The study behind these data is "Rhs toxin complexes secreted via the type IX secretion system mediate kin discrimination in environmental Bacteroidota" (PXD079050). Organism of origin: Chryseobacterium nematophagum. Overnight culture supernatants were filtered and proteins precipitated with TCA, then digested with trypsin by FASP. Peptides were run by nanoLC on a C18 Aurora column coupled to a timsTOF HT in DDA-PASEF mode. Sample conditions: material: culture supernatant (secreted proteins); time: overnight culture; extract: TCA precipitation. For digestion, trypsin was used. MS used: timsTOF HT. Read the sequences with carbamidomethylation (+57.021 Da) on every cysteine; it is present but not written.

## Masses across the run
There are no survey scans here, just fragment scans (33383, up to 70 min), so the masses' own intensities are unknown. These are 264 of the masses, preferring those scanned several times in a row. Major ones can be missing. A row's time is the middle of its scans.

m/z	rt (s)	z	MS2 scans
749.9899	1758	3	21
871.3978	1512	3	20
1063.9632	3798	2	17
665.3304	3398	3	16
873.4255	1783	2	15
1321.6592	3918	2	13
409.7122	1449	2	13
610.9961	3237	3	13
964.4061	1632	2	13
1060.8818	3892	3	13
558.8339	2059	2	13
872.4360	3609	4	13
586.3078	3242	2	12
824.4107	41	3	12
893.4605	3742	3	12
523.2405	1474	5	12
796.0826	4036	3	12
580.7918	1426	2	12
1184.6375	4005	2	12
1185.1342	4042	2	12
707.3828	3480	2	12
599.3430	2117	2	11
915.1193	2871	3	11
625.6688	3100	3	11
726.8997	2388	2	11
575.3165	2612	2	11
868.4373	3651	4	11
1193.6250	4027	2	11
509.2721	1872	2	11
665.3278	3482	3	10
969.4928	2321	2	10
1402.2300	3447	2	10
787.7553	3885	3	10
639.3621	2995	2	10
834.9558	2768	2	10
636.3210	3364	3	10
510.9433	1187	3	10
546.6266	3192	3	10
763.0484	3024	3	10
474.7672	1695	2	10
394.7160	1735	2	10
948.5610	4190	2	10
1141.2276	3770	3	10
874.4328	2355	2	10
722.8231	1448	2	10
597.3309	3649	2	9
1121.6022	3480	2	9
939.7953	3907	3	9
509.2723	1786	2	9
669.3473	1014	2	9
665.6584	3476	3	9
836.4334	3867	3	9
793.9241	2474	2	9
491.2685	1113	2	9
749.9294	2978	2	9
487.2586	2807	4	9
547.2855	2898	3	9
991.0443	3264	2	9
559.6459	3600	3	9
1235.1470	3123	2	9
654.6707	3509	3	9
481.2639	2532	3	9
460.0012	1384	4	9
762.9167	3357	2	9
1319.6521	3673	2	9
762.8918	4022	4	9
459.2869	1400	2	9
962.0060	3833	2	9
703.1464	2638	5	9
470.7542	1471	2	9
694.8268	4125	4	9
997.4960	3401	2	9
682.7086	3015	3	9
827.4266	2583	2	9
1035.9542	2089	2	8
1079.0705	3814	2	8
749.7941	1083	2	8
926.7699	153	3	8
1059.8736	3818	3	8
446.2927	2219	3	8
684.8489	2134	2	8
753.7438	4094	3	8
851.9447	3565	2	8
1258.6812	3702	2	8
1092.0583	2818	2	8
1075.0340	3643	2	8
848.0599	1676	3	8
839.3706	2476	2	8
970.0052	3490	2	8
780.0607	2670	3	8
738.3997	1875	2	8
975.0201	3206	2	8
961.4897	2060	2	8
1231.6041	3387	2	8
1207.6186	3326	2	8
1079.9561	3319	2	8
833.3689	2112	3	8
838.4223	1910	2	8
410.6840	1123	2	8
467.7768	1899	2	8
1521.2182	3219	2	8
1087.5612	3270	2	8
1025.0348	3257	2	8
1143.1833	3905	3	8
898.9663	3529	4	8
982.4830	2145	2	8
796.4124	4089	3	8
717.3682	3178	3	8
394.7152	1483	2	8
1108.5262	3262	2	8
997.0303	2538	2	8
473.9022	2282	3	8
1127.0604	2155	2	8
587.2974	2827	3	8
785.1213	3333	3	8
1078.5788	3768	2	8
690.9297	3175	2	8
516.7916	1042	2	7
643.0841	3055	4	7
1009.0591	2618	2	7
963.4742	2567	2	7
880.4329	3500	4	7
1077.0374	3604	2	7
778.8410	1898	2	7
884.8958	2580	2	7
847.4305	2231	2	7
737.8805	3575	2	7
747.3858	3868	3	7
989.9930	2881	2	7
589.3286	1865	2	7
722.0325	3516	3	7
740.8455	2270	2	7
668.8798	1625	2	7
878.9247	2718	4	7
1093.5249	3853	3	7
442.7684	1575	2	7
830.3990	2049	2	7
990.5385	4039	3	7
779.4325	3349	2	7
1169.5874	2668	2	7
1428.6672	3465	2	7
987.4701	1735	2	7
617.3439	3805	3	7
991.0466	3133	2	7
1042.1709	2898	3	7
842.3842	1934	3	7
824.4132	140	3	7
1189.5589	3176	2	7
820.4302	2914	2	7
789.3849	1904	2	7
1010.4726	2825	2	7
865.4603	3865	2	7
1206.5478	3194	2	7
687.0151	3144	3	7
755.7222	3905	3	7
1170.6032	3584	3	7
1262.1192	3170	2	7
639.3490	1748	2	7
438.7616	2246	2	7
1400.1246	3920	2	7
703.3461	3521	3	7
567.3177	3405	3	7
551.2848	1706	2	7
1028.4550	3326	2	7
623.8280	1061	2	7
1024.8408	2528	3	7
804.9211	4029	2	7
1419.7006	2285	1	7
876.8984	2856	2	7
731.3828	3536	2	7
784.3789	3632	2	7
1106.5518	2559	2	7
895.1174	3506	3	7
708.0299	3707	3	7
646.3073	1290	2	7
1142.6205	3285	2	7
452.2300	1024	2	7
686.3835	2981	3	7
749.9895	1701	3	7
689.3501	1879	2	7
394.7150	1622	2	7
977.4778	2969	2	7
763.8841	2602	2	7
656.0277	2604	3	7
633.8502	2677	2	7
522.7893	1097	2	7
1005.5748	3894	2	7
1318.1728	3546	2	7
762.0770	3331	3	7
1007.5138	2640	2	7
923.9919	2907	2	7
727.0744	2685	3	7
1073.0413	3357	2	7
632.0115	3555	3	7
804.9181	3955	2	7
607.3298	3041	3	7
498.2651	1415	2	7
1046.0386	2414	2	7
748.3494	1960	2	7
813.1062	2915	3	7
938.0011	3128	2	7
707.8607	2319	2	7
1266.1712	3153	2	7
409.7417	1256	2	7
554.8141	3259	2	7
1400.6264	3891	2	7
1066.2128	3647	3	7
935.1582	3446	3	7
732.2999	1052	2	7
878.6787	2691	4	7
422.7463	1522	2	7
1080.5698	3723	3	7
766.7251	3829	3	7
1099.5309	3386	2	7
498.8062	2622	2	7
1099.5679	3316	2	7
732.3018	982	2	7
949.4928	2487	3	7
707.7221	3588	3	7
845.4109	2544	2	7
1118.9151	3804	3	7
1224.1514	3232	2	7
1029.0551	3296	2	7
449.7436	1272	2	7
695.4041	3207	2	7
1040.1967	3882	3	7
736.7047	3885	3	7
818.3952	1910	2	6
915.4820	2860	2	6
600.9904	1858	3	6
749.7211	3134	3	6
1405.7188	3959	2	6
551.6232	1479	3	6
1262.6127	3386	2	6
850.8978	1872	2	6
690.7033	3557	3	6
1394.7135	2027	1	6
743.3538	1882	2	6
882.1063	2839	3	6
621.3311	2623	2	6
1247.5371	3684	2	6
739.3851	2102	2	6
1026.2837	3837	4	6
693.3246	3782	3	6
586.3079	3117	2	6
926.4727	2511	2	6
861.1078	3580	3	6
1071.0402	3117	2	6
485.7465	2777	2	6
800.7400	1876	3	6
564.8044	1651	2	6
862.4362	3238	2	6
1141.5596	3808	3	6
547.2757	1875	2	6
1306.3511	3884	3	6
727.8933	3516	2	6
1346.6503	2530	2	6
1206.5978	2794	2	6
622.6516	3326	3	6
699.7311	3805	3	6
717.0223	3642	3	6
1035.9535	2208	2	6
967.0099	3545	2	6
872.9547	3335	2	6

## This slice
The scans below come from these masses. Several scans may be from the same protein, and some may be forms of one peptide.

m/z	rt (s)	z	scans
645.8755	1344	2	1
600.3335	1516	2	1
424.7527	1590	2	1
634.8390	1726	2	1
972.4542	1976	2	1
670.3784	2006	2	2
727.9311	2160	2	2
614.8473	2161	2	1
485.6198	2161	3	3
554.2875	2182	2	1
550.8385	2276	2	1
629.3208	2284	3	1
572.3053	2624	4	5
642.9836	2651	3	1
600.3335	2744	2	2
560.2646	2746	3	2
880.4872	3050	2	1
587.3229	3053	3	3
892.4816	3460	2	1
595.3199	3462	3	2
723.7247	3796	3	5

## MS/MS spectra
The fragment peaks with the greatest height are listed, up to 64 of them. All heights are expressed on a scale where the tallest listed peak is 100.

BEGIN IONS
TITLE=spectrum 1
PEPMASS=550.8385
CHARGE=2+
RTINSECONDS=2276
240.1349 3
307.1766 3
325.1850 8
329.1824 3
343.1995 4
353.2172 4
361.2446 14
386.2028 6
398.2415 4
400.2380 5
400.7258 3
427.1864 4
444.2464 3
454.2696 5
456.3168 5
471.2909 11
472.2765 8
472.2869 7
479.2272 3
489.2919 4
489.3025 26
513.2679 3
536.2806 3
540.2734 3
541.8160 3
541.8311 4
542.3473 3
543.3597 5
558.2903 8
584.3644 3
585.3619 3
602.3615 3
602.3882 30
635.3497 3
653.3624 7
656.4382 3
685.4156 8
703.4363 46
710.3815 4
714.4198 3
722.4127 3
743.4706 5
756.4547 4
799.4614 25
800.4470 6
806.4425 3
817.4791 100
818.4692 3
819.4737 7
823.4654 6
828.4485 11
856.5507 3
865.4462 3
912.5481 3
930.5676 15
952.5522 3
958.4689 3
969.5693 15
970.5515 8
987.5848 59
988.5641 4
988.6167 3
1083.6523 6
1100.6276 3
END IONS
Peptide: LGINTIQTLK
P(correct): 0.99
Also possible: none in contention
Ion assignments: y7 at 817.4791, y9 at 987.5848, y6 at 703.4363, y5 at 602.3882, y4 at 489.3025, y7-18 at 799.4614, y8 at 930.5676, y9-18 at 969.5693, y3 at 361.2446, y4-18 at 471.2909, int. TIQ-18 at 325.1850, y4-17 at 472.2765, y9-17 at 970.5515, int. GINT at 386.2028, y7-17 at 800.4470, b8-18 at 823.4654, y7-18^2+ at 400.2380, int. TIQ at 343.1995, prec-18^2+ at 541.8311, b4 at 398.2415, y8-18 at 912.5481, int. TIQT at 444.2464, int. INT at 329.1824, y5-17 at 585.3619, y7-17^2+ at 400.7258
Probable second peptide in the scan: QDLSISPIVK/2 at m/z 550.32, with y4 at 456.3168, y6 at 656.4382, y7 at 743.4706, y8 at 856.5507

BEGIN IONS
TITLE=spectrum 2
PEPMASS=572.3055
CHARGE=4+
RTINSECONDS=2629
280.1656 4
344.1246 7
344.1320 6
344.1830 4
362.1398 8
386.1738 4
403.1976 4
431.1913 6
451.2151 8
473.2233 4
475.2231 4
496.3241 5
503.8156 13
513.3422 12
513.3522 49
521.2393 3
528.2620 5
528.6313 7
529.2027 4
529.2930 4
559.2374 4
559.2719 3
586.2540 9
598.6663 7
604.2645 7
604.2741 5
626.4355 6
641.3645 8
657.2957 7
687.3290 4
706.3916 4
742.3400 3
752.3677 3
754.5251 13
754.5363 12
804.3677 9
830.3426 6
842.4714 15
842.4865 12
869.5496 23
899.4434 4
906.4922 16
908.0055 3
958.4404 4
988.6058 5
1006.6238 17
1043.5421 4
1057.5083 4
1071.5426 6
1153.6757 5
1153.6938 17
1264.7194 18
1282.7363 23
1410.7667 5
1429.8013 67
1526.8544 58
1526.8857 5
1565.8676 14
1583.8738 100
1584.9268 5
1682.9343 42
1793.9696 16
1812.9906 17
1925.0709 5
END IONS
Peptide: METIEVGPFEFHDKIPLKR
P(correct): 0.99
Also possible: none in contention
Ion assignments: y13 at 1583.8738, y11 at 1429.8013, y12 at 1526.8544, y4 at 513.3522, y14 at 1682.9343, y7 at 869.5496, y10 at 1282.7363, y10-18 at 1264.7194, y8 at 1006.6238, y15^2+ at 906.4922, y15-18 at 1793.9696, y13-18 at 1565.8676, y6 at 754.5251, y8^2+ at 503.8156, b5-18 at 586.2540, b3 at 362.1398, y13^3+ at 528.6313, b3-18 at 344.1246, b5 at 604.2645, y5 at 626.4355, int. GPFE at 431.1913, y16 at 1925.0709, int. FHDK at 528.2620, y9 at 1153.6757, y4-17 at 496.3241, y8-18 at 988.6058, int. EFHD at 529.2027, int. ETI at 344.1830, y11-18^2+ at 706.3916, b4 at 475.2231, int. ETIE at 473.2233, int. PFEF at 521.2393, b7-18 at 742.3400

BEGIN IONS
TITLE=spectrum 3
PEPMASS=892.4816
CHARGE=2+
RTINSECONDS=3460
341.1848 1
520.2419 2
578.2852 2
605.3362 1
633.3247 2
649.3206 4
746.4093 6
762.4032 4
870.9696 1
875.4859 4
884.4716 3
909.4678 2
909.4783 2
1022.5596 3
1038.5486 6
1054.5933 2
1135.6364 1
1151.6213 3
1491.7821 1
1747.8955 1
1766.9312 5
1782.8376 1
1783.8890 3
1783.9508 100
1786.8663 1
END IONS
Peptide: KEFDLLYLLASNTEK
P(correct): 0.99
Also possible: none in contention
Ion assignments: prec at 1783.9508, y9 at 1038.5486, b6 at 746.4093, y6 at 649.3206, y8 at 875.4859, y7 at 762.4032, y10 at 1151.6213, b8 at 1022.5596, b5 at 633.3247, b4 at 520.2419, y5 at 578.2852, b7 at 909.4678, b9 at 1135.6364, b13-17 at 1491.7821

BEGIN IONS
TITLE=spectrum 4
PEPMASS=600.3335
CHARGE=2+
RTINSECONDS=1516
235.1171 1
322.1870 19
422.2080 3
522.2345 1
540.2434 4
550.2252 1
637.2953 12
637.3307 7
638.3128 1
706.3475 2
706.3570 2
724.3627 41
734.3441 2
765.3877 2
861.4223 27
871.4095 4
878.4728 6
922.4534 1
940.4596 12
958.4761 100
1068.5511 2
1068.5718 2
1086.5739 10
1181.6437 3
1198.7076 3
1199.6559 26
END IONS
Peptide: not identified

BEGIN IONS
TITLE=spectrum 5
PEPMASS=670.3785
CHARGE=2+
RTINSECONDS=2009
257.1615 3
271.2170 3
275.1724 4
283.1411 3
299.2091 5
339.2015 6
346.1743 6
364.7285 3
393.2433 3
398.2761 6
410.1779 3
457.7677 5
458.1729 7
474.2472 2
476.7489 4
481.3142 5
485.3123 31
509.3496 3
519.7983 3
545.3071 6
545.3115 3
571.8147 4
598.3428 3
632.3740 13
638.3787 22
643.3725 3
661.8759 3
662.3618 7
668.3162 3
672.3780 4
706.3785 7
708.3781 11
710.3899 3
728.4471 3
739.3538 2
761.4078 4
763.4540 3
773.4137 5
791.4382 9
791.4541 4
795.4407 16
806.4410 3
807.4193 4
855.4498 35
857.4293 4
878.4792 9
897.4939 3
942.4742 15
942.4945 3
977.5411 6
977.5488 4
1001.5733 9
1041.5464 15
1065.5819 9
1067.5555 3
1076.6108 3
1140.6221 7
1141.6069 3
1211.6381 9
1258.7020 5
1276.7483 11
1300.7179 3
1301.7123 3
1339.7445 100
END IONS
Peptide: KAVVM[+15.9949]YFPIQK
P(correct): 0.99
Also possible: none in contention
Ion assignments: prec at 1339.7445, b7 at 855.4498, y4 at 485.3123, prec-64^2+ at 638.3787, y6 at 795.4407, y8 at 1041.5464, y7 at 942.4742, y5 at 632.3740, b6 at 708.3781, b9 at 1065.5819, y10 at 1211.6381, y7-64 at 878.4792, y9 at 1140.6221, int. M[+15.9949]YF at 458.1729, int. PIQ at 339.2015, b4 at 398.2761, b6-17^2+ at 346.1743, b5-64 at 481.3142, b3 at 299.2091, b8^2+ at 476.7489, y2 at 275.1724, y8-64 at 977.5488, b5 at 545.3115, y9-64 at 1076.6108, int. VM[+15.9949]Y at 410.1779, y2-18 at 257.1615, a3 at 271.2170

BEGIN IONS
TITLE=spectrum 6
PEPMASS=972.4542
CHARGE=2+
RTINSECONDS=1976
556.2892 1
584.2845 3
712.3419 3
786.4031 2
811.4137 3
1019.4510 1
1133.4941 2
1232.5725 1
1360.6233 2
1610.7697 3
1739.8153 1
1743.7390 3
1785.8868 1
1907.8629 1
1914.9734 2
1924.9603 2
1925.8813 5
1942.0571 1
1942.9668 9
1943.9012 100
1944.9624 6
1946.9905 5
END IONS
Peptide: GFEHLQVNFGCTGGQHR
P(correct): 0.90
Also possible: none in contention
Ion assignments: prec at 1943.9012, y14 at 1610.7697, b5 at 584.2845, b6 at 712.3419, b7 at 811.4137, y10 at 1133.4941, y12 at 1360.6233, y9 at 1019.4510, a5 at 556.2892, y15 at 1739.8153, y11 at 1232.5725

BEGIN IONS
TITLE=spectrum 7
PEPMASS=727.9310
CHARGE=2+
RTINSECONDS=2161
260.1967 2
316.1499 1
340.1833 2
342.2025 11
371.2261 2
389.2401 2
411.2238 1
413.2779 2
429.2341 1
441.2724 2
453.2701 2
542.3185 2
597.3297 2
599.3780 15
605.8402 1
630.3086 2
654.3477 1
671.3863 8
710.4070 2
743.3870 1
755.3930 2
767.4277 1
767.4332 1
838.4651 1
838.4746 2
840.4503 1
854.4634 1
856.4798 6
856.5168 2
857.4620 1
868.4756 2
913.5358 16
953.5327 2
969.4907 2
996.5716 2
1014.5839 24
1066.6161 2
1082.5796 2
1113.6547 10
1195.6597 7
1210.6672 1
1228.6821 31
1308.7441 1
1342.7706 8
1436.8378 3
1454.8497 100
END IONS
Peptide: IIDVTGKEPIEIK
P(correct): 0.99
Also possible: none in contention
Ion assignments: prec at 1454.8497, y11 at 1228.6821, y9 at 1014.5839, y8 at 913.5358, y5 at 599.3780, b3 at 342.2025, y10 at 1113.6547, y12^2+ at 671.3863, b11 at 1195.6597, b8 at 856.4798, b4 at 441.2724, y7 at 856.5168, b10 at 1066.6161, a4 at 413.2779, y3 at 389.2401, b9 at 953.5327, b7-17 at 710.4070, y9-18 at 996.5716, b5 at 542.3185, y2 at 260.1967, y3-18 at 371.2261, int. PIEI at 453.2701, y11-18 at 1210.6672, y11-18^2+ at 605.8402, int. DVT at 316.1499, b12 at 1308.7441, b8-18 at 838.4651, int. IDVT at 429.2341

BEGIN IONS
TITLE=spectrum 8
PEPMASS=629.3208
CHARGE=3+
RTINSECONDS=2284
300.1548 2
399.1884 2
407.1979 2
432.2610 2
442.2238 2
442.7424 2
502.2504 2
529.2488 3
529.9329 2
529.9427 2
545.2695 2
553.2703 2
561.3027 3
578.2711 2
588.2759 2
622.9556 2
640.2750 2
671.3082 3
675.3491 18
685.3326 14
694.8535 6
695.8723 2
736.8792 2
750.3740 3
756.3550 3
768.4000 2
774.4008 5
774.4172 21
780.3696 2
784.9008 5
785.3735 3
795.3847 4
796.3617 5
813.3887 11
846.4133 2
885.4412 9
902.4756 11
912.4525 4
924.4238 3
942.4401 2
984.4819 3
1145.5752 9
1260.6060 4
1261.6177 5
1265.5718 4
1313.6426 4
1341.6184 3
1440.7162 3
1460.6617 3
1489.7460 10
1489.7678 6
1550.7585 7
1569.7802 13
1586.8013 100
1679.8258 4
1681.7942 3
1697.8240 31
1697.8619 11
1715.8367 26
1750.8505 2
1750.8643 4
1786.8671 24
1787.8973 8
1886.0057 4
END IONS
Peptide: VAEPTKDGWQVNEWVK
P(correct): 0.99
Also possible: none in contention
Ion assignments: y13 at 1586.8013, y14-18 at 1697.8240, y14 at 1715.8367, y15 at 1786.8671, y6 at 774.4172, y5 at 675.3491, int. PTKDGW at 685.3326, y13-17 at 1569.7802, y7 at 902.4756, y12 at 1489.7460, y9 at 1145.5752, y7-17 at 885.4412, y11^2+ at 694.8535, y13-18^2+ at 784.9008, y10 13C at 1261.6177, y10 at 1260.6060, b9 at 984.4819, y4 at 561.3027, b3 at 300.1548, y3 at 432.2610, int. AEPT at 399.1884

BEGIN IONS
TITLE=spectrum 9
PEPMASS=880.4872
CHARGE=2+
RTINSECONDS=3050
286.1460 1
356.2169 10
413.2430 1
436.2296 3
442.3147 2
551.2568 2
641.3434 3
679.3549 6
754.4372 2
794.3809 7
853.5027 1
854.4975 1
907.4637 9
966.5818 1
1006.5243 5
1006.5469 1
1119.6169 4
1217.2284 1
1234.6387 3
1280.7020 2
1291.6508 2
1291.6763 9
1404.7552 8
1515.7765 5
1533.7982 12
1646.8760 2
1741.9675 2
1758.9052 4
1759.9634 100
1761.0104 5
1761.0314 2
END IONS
Peptide: LIEIGDLVIDKDNFR
P(correct): 0.99
Also possible: none in contention
Ion assignments: prec at 1759.9634, y13 at 1533.7982, b3 at 356.2169, y7 at 907.4637, y11 at 1291.6763, y12 at 1404.7552, y6 at 794.3809, y5 at 679.3549, y8 at 1006.5243, y13-18 at 1515.7765, y9 at 1119.6169, y10 at 1234.6387, y3 at 436.2296, b6 at 641.3434, y14 at 1646.8760, y4 at 551.2568, b7 at 754.4372, b8 at 853.5027, int. IEIG at 413.2430, b9 at 966.5818

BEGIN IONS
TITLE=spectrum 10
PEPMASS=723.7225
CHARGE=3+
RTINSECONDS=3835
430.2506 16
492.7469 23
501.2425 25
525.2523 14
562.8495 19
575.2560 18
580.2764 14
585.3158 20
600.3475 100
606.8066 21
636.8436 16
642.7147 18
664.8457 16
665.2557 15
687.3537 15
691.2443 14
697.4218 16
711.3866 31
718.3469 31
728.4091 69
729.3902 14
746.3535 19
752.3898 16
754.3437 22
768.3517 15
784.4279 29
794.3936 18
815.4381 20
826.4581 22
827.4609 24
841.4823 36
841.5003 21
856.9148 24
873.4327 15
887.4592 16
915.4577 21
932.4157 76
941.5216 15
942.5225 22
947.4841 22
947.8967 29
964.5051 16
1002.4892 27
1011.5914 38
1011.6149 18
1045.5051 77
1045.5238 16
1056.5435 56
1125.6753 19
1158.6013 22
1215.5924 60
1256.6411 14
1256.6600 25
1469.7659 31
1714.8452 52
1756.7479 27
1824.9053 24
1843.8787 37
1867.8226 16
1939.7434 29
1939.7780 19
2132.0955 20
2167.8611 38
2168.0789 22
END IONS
Peptide: SREEMIGEIIGLLQSPIQR
P(correct): 0.90
Also possible: none in contention
Ion assignments: y5 at 600.3475, b9 at 1045.5051, b8 at 932.4157, y6 at 728.4091, b11 at 1215.5924, y9 at 1011.5914, y7 at 841.4823, y6-17 at 711.3866, b10 at 1158.6013, y10^2+ at 562.8495, b6 at 746.3535, b12^2+ at 664.8457

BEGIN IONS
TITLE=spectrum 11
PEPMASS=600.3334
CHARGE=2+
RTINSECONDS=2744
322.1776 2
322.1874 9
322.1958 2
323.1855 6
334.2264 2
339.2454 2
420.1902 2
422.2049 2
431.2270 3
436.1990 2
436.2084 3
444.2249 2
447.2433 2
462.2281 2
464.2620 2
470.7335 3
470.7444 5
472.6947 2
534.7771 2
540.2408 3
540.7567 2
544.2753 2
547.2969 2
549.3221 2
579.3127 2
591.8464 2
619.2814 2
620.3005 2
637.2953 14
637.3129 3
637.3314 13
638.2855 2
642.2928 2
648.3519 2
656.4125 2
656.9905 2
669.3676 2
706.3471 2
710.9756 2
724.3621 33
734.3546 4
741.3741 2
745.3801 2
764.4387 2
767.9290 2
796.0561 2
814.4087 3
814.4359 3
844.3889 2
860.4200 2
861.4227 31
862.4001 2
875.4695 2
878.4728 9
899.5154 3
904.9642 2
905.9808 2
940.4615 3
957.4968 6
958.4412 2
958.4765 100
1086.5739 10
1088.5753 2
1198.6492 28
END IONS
Peptide: none found

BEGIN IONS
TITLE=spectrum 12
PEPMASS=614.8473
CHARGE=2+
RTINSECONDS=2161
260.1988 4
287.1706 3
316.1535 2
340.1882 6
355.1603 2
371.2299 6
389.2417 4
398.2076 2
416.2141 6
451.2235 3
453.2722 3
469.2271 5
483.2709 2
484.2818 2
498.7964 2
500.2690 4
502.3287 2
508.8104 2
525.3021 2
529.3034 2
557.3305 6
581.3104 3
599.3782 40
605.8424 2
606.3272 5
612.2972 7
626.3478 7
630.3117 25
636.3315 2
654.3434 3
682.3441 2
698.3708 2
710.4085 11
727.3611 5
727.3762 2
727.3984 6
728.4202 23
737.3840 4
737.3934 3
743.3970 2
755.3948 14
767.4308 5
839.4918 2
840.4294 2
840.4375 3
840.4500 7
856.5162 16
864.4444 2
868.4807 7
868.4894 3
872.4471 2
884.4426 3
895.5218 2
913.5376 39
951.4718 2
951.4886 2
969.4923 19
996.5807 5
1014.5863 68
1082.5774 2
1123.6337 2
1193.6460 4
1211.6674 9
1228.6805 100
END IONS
Against scan 7, the neutral mass is about 226.17 Da lighter. Shared peaks include scan 7's y2, y3, y5, y7, y8 and y9. Moved by the same mass: scan 7's b5 to 316.1535 (b3 here), b8 to 630.3117 (b6 here), b9 to 727.3611 (b7 here), b10 to 840.4500 (b8 here), b11 to 969.4923 (b9 here).
Peptide: DVTGKEPIEIK
P(correct): 0.99
Also possible: none in contention
Ion assignments: prec at 1228.6805, y9 at 1014.5863, y5 at 599.3782, y8 at 913.5376, b6 at 630.3117, y6 at 728.4202, b9 at 969.4923, y7 at 856.5162, y6-18 at 710.4085, b8 at 840.4500, b6-18 at 612.2972, int. TGKE at 416.2141, int. EPI at 340.1882, y10^2+ at 557.3305, y3-18 at 371.2299, prec-17^2+ at 606.3272, b7 at 727.3611, y9-18 at 996.5807, y2 at 260.1988, y3 at 389.2417, int. PIEI at 453.2722, int. TGK at 287.1706, prec-18^2+ at 605.8424, y9-18^2+ at 498.7964, b4-18 at 355.1603, b10 at 1082.5774, y4 at 502.3287, b3 at 316.1535, y8-18 at 895.5218, y7-17 at 839.4918

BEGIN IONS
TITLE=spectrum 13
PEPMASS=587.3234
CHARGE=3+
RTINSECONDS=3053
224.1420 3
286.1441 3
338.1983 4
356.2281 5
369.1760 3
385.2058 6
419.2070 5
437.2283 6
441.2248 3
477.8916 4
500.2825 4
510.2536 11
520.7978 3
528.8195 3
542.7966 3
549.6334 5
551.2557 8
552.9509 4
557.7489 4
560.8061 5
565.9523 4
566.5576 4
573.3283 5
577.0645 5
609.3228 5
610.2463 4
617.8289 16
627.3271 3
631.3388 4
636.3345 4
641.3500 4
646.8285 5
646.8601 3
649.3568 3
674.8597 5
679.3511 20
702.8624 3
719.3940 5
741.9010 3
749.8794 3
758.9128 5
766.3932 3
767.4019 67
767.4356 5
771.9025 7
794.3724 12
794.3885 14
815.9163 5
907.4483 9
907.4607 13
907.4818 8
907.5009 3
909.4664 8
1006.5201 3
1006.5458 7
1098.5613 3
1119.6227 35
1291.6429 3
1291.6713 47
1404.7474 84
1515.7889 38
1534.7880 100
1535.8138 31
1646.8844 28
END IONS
Same neutral mass as scan 9, at another charge and at about the same time. Recurring here: scan 9's y5, y6, y7, y8, y9, y11, y12 and y14.
Peptide: LIEIGDLVIDKDNFR
P(correct): 0.99
Also possible: none in contention
Ion assignments: y12 at 1404.7474, y13^2+ at 767.4019, y11 at 1291.6713, y13-18 at 1515.7889, y9 at 1119.6227, y14 at 1646.8844, y5 at 679.3511, y10^2+ at 617.8289, y7 at 907.4607, y6 at 794.3724, y4 at 551.2557, int. GDLV at 385.2058, y10-17^2+ at 609.3228, y3-17 at 419.2070, y14^3+ at 549.6334, b6 at 641.3500, y8 at 1006.5201

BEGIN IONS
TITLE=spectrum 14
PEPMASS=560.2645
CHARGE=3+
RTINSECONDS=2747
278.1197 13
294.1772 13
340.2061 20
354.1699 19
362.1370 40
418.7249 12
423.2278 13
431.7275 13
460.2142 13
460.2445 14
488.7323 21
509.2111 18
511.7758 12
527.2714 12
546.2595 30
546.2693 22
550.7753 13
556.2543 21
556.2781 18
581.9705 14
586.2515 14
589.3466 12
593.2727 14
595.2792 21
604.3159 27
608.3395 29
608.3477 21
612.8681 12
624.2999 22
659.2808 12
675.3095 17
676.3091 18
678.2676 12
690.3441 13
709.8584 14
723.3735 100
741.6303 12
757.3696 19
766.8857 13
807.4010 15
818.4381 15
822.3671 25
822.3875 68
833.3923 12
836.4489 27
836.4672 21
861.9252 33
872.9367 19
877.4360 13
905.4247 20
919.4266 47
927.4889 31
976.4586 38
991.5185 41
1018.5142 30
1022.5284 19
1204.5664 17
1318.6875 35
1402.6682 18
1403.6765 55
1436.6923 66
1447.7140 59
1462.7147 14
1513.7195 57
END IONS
Relative to scan 2, the neutral mass is about 607.42 Da lighter. Shared peaks include that scan's b3. Shifted by that mass: that scan's y10 to 675.3095 (y5 here), y11 to 822.3875 (y6 here), y12 to 919.4266 (y7 here), y13 to 976.4586 (y8 here).
Peptide: METIEVGPFEFHDK
P(correct): 0.99
Also possible: none in contention
Ion assignments: y6 at 822.3875, y7 at 919.4266, b3 at 362.1370, y8 at 976.4586, y4 at 546.2693, y8^2+ at 488.7323, y5 at 675.3095, y10 at 1204.5664, b5-18 at 586.2515, y12^2+ at 709.8584, y7^2+ at 460.2142

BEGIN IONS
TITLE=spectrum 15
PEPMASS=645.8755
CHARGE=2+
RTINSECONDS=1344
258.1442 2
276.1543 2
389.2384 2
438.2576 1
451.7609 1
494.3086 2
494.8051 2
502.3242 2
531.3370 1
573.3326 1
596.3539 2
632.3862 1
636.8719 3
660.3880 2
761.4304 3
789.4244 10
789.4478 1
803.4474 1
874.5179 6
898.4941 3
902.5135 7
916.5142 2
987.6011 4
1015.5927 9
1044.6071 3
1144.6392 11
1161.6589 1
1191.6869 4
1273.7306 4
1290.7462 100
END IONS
Peptide: VFKREEILEK
P(correct): 0.99
Also possible: none in contention
Ion assignments: prec at 1290.7462, b9 at 1144.6392, b6 at 789.4244, b8 at 1015.5927, b7 at 902.5135, a7 at 874.5179, a8 at 987.6011, y9 at 1191.6869, prec-18^2+ at 636.8719, a6 at 761.4304, y8 at 1044.6071, y7-18 at 898.4941, y3 at 389.2384, y2 at 276.1543, y2-18 at 258.1442, y4 at 502.3242, b5 at 660.3880, y7 at 916.5142, b7^2+ at 451.7609, b4 at 531.3370, a5 at 632.3862

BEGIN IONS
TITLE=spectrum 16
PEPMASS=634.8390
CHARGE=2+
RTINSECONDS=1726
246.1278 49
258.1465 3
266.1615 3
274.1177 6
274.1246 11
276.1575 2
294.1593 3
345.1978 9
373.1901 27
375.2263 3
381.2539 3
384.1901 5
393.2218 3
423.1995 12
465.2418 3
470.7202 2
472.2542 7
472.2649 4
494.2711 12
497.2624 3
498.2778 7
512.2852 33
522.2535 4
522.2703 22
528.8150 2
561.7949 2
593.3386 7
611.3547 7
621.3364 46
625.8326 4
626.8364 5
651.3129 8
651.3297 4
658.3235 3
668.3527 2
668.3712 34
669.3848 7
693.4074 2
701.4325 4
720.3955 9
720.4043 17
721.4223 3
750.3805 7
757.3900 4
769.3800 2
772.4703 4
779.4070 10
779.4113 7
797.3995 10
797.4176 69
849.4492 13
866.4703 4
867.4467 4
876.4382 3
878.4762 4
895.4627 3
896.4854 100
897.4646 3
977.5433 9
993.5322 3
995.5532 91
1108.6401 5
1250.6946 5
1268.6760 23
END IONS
Peptide: CIVVEGVHVEK
P(correct): 0.99
Also possible: none in contention
Ion assignments: y8 at 896.4854, y9 at 995.5532, y7 at 797.4176, a2 at 246.1278, y6 at 668.3712, y4 at 512.2852, b3 at 373.1901, prec at 1268.6760, int. EGVH at 423.1995, y4-18 at 494.2711, b2 at 274.1246, y7-18 at 779.4070, y9-18 at 977.5433, a3 at 345.1978, y5-18 at 593.3386, b4 at 472.2542, y5 at 611.3547, y9^2+ at 498.2778, y10 at 1108.6401, y8-18 at 878.4762, b7 at 757.3900, prec-18^2+ at 625.8326, int. GVH at 294.1593, b8-18 at 876.4382, y2-18 at 258.1465, b6 at 658.3235, b9^2+ at 497.2624, b9 at 993.5322, y3 at 375.2263, y2 at 276.1575, b10^2+ at 561.7949

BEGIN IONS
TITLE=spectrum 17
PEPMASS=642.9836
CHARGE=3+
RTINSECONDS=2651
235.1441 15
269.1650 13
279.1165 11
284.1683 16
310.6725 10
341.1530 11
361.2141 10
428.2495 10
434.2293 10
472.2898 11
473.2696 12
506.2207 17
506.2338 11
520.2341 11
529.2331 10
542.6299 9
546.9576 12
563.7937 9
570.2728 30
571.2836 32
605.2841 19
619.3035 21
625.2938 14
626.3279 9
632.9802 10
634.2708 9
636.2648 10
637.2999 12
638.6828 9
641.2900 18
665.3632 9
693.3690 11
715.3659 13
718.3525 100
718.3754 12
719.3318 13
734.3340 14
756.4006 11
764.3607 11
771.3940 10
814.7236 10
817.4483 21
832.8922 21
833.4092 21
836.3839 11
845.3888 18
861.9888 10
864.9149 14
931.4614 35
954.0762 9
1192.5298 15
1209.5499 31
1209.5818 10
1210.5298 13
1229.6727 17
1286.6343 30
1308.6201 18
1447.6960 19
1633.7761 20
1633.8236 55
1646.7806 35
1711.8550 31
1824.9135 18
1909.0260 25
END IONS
Peptide: YVENLVDYNVFTEGHK
P(correct): 0.99
Also possible: none in contention
Ion assignments: y6 at 718.3525, y14-18 at 1646.7806, y8 at 931.4614, y5 at 571.2836, y10 at 1209.5499, b5 at 619.3035, b7 at 833.4092, y14^2+ at 832.8922, y10^2+ at 605.2841, y11 at 1308.6201, b4 at 506.2207, y2 at 284.1683, a2 at 235.1441, b10-17 at 1192.5298, prec-17^3+ at 637.2999, b6 at 718.3754, b10 at 1209.5818

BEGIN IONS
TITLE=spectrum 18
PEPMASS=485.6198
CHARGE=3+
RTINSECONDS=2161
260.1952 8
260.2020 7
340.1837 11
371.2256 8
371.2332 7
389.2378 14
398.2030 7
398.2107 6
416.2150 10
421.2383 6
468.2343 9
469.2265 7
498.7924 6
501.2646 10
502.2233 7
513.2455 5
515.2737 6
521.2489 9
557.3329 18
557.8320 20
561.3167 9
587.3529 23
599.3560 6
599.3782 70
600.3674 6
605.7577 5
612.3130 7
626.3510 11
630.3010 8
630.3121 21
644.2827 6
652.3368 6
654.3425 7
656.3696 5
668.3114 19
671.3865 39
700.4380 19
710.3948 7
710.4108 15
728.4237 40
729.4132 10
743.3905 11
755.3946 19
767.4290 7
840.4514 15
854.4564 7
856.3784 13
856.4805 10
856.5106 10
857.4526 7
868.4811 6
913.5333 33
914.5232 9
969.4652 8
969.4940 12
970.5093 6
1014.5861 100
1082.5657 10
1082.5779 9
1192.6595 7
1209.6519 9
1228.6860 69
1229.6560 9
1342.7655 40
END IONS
Same neutral mass as scan 7, in a different charge state and at about the same time. The peaks in common include scan 7's y2, y3, y5, y7, y8, y9, y11 and y12^2+.
Peptide: IIDVTGKEPIEIK
P(correct): 0.99
Also possible: none in contention
Ion assignments: y9 at 1014.5861, y5 at 599.3782, y11 at 1228.6860, y6 at 728.4237, y12^2+ at 671.3865, y8 at 913.5333, y10^2+ 13C at 557.8320, y10^2+ at 557.3329, b7-17 at 710.4108, y3 at 389.2378, b8 at 856.4805, y7 at 856.5106, int. TGKE at 416.2150, y3-18 at 371.2256, y2 at 260.1952, y9-18^2+ at 498.7924

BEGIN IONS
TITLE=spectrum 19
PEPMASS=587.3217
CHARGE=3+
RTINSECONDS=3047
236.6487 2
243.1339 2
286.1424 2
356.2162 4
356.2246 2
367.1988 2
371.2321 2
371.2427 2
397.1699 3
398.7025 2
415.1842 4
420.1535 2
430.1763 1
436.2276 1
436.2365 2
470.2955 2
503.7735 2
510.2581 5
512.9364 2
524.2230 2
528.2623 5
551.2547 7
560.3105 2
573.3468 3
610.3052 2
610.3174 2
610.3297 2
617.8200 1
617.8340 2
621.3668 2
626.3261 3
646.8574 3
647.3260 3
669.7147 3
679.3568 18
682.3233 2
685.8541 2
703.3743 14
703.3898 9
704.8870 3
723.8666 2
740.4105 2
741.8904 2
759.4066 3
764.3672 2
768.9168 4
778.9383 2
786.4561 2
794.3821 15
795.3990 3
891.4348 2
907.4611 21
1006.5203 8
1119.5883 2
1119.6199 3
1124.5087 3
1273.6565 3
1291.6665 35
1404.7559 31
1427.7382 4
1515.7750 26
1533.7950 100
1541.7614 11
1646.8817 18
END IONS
Same precursor as scan 13 and at about the same time. The peaks in common include scan 13's y6, y7, y8, y9, y10^2+, y11, y12 and y14.
Peptide: LIEIGDLVIDKDNFR
P(correct): 0.90
Also possible: none in contention
Ion assignments: y13 at 1533.7950, y11 at 1291.6665, y12 at 1404.7559, y13-18 at 1515.7750, y7 at 907.4611, y14 at 1646.8817, y5 at 679.3568, y6 at 794.3821, y8 at 1006.5203, y4 at 551.2547, b3 at 356.2162, int. EIGD at 415.1842, y11-18 at 1273.6565, y9 at 1119.6199, y8^2+ at 503.7735, int. IGD at 286.1424, y9^2+ at 560.3105, int. IE at 243.1339, y3 at 436.2276, y10^2+ at 617.8200

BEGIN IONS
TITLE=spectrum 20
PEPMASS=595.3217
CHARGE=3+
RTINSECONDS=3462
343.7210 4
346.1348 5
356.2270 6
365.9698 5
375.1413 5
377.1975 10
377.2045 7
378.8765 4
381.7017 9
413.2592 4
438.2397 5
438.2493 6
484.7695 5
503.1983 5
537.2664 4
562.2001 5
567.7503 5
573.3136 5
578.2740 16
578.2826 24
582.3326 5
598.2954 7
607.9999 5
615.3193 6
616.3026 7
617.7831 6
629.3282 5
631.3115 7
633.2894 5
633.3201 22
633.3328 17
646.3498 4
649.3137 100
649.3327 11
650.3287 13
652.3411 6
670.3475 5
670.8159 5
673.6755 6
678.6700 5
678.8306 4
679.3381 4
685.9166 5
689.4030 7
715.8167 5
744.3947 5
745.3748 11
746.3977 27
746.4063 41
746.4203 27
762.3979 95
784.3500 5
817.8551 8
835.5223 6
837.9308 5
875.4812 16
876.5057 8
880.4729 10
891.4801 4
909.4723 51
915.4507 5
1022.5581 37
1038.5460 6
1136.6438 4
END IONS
Same neutral mass as scan 3, at another charge and at about the same time. Shared peaks include scan 3's b6, b7, b8, y5, y6, y7, y8 and y9.
Peptide: KEFDLLYLLASNTEK
P(correct): 0.99
Also possible: none in contention
Ion assignments: y6 at 649.3137, y7 at 762.3979, b7 at 909.4723, b6 at 746.4063, b8 at 1022.5581, b13-17^2+ at 746.3977, b5 at 633.3201, y5 at 578.2740, y8 at 875.4812, y7-17 at 745.3748, y7^2+ at 381.7017, y3 at 377.2045, y6-18 at 631.3115, b5-17 at 616.3026, y8^2+ at 438.2493, b5-18 at 615.3193, y9 at 1038.5460, y7-18 at 744.3947

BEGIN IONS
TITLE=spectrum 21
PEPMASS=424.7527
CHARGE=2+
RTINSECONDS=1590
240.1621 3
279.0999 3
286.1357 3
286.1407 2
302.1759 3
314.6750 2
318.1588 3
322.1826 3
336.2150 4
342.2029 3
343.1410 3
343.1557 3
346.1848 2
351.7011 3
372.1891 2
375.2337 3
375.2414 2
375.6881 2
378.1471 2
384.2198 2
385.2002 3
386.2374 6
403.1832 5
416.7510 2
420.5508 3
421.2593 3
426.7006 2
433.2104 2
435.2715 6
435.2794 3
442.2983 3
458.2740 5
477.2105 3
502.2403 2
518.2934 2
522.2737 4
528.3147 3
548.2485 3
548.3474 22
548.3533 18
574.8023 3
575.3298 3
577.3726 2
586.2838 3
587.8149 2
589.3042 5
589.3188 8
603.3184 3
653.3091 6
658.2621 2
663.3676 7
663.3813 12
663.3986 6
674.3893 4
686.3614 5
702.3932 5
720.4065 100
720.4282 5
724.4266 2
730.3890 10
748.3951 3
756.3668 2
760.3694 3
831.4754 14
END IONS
Peptide: KGDILFR
P(correct): 0.99
Also possible: none in contention
Ion assignments: y6 at 720.4065, y4 at 548.3533, y5 at 663.3813, y3 at 435.2715, y6-18 at 702.3932, b6 at 674.3893, y2 at 322.1826, int. DIL at 342.2029, y6-18^2+ at 351.7011, int. GDI at 286.1407

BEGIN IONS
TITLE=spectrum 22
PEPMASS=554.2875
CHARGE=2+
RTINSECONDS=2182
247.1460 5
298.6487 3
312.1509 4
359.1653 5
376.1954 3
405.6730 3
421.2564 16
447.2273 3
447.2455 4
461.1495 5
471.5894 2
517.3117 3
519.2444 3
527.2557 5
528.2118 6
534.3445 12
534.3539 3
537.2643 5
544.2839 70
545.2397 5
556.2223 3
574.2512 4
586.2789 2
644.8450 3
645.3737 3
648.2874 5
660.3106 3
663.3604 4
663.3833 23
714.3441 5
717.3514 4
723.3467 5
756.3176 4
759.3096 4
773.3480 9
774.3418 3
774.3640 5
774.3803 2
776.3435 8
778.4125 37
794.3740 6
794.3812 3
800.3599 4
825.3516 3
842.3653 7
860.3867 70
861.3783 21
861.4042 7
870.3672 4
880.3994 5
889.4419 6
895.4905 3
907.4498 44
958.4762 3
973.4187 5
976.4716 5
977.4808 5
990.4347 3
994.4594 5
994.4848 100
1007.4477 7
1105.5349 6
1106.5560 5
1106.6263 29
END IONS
Peptide: ISEDEIFVR
P(correct): 0.99
Also possible: none in contention
Ion assignments: y8 at 994.4848, y7 at 907.4498, y6 at 778.4125, y5 at 663.3833, y3 at 421.2564, y4 at 534.3445, y7-18 at 889.4419, y8-18 13C at 977.4808, y8-18 at 976.4716, int. SEDE at 461.1495, y4-17 at 517.3117, y5-18 at 645.3737, b5-18 at 556.2223

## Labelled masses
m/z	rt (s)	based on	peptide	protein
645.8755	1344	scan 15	VFKREEILEK	Phosphate regulon transcriptional regulatory protein PhoB (A0A3M7TE88)
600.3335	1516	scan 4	unknown	-
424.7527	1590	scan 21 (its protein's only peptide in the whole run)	KGDILFR	Cof-type HAD-IIB family hydrolase (A0A3M7LBN0) (rests on one peptide)
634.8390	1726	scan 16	CIVVEGVHVEK	2,3,4,5-tetrahydropyridine-2,6-dicarboxylate N-succinyltransferase (A0A3M7LCY1)
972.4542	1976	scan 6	GFEHLQVNFGCTGGQHR	ATP-binding protein (A0A3M7LHC3)
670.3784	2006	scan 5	KAVVM[+15.9949]YFPIQK	2,3,4,5-tetrahydropyridine-2,6-dicarboxylate N-succinyltransferase (A0A3M7LCY1)
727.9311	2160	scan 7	IIDVTGKEPIEIK	2,3,4,5-tetrahydropyridine-2,6-dicarboxylate N-succinyltransferase (A0A3M7LCY1)
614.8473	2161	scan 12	DVTGKEPIEIK	2,3,4,5-tetrahydropyridine-2,6-dicarboxylate N-succinyltransferase (A0A3M7LCY1)
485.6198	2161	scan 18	IIDVTGKEPIEIK	2,3,4,5-tetrahydropyridine-2,6-dicarboxylate N-succinyltransferase (A0A3M7LCY1)
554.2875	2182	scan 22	ISEDEIFVR	dapF
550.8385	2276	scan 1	LGINTIQTLK	Phosphate regulon transcriptional regulatory protein PhoB (A0A3M7TE88)
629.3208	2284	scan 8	VAEPTKDGWQVNEWVK	2,3,4,5-tetrahydropyridine-2,6-dicarboxylate N-succinyltransferase (A0A3M7LCY1)
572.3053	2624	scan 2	METIEVGPFEFHDKIPLKR	2,3,4,5-tetrahydropyridine-2,6-dicarboxylate N-succinyltransferase (A0A3M7LCY1)
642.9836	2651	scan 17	YVENLVDYNVFTEGHK	dapF
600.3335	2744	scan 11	unknown	-
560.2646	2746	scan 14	METIEVGPFEFHDK	2,3,4,5-tetrahydropyridine-2,6-dicarboxylate N-succinyltransferase (A0A3M7LCY1)
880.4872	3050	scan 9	LIEIGDLVIDKDNFR	Phosphate regulon transcriptional regulatory protein PhoB (A0A3M7TE88)
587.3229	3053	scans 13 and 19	LIEIGDLVIDKDNFR	Phosphate regulon transcriptional regulatory protein PhoB (A0A3M7TE88)
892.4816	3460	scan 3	KEFDLLYLLASNTEK	Phosphate regulon transcriptional regulatory protein PhoB (A0A3M7TE88)
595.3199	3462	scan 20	KEFDLLYLLASNTEK	Phosphate regulon transcriptional regulatory protein PhoB (A0A3M7TE88)
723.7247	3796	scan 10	SREEMIGEIIGLLQSPIQR	rplJ

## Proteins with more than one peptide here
- Scans 1, 3, 9, 13, 15, 19 and 20: 4 peptides of Phosphate regulon transcriptional regulatory protein PhoB (D1631_07740, A0A3M7TE88). These scans cover residues 133-147, 160-184 and 208-217 of its 225 residues.
- Scans 2, 5, 7, 8, 12, 14, 16 and 18: 7 peptides of 2,3,4,5-tetrahydropyridine-2,6-dicarboxylate N-succinyltransferase (D1632_10900, A0A3M7LCY1). These scans cover residues 40-85, 177-187 and 203-215 of its 270 residues.
- Scans 17 and 22: 2 peptides of Diaminopimelate epimerase (dapF, A0A3M7LE80). These scans cover residues 139-154 and 174-182 of its 255 residues.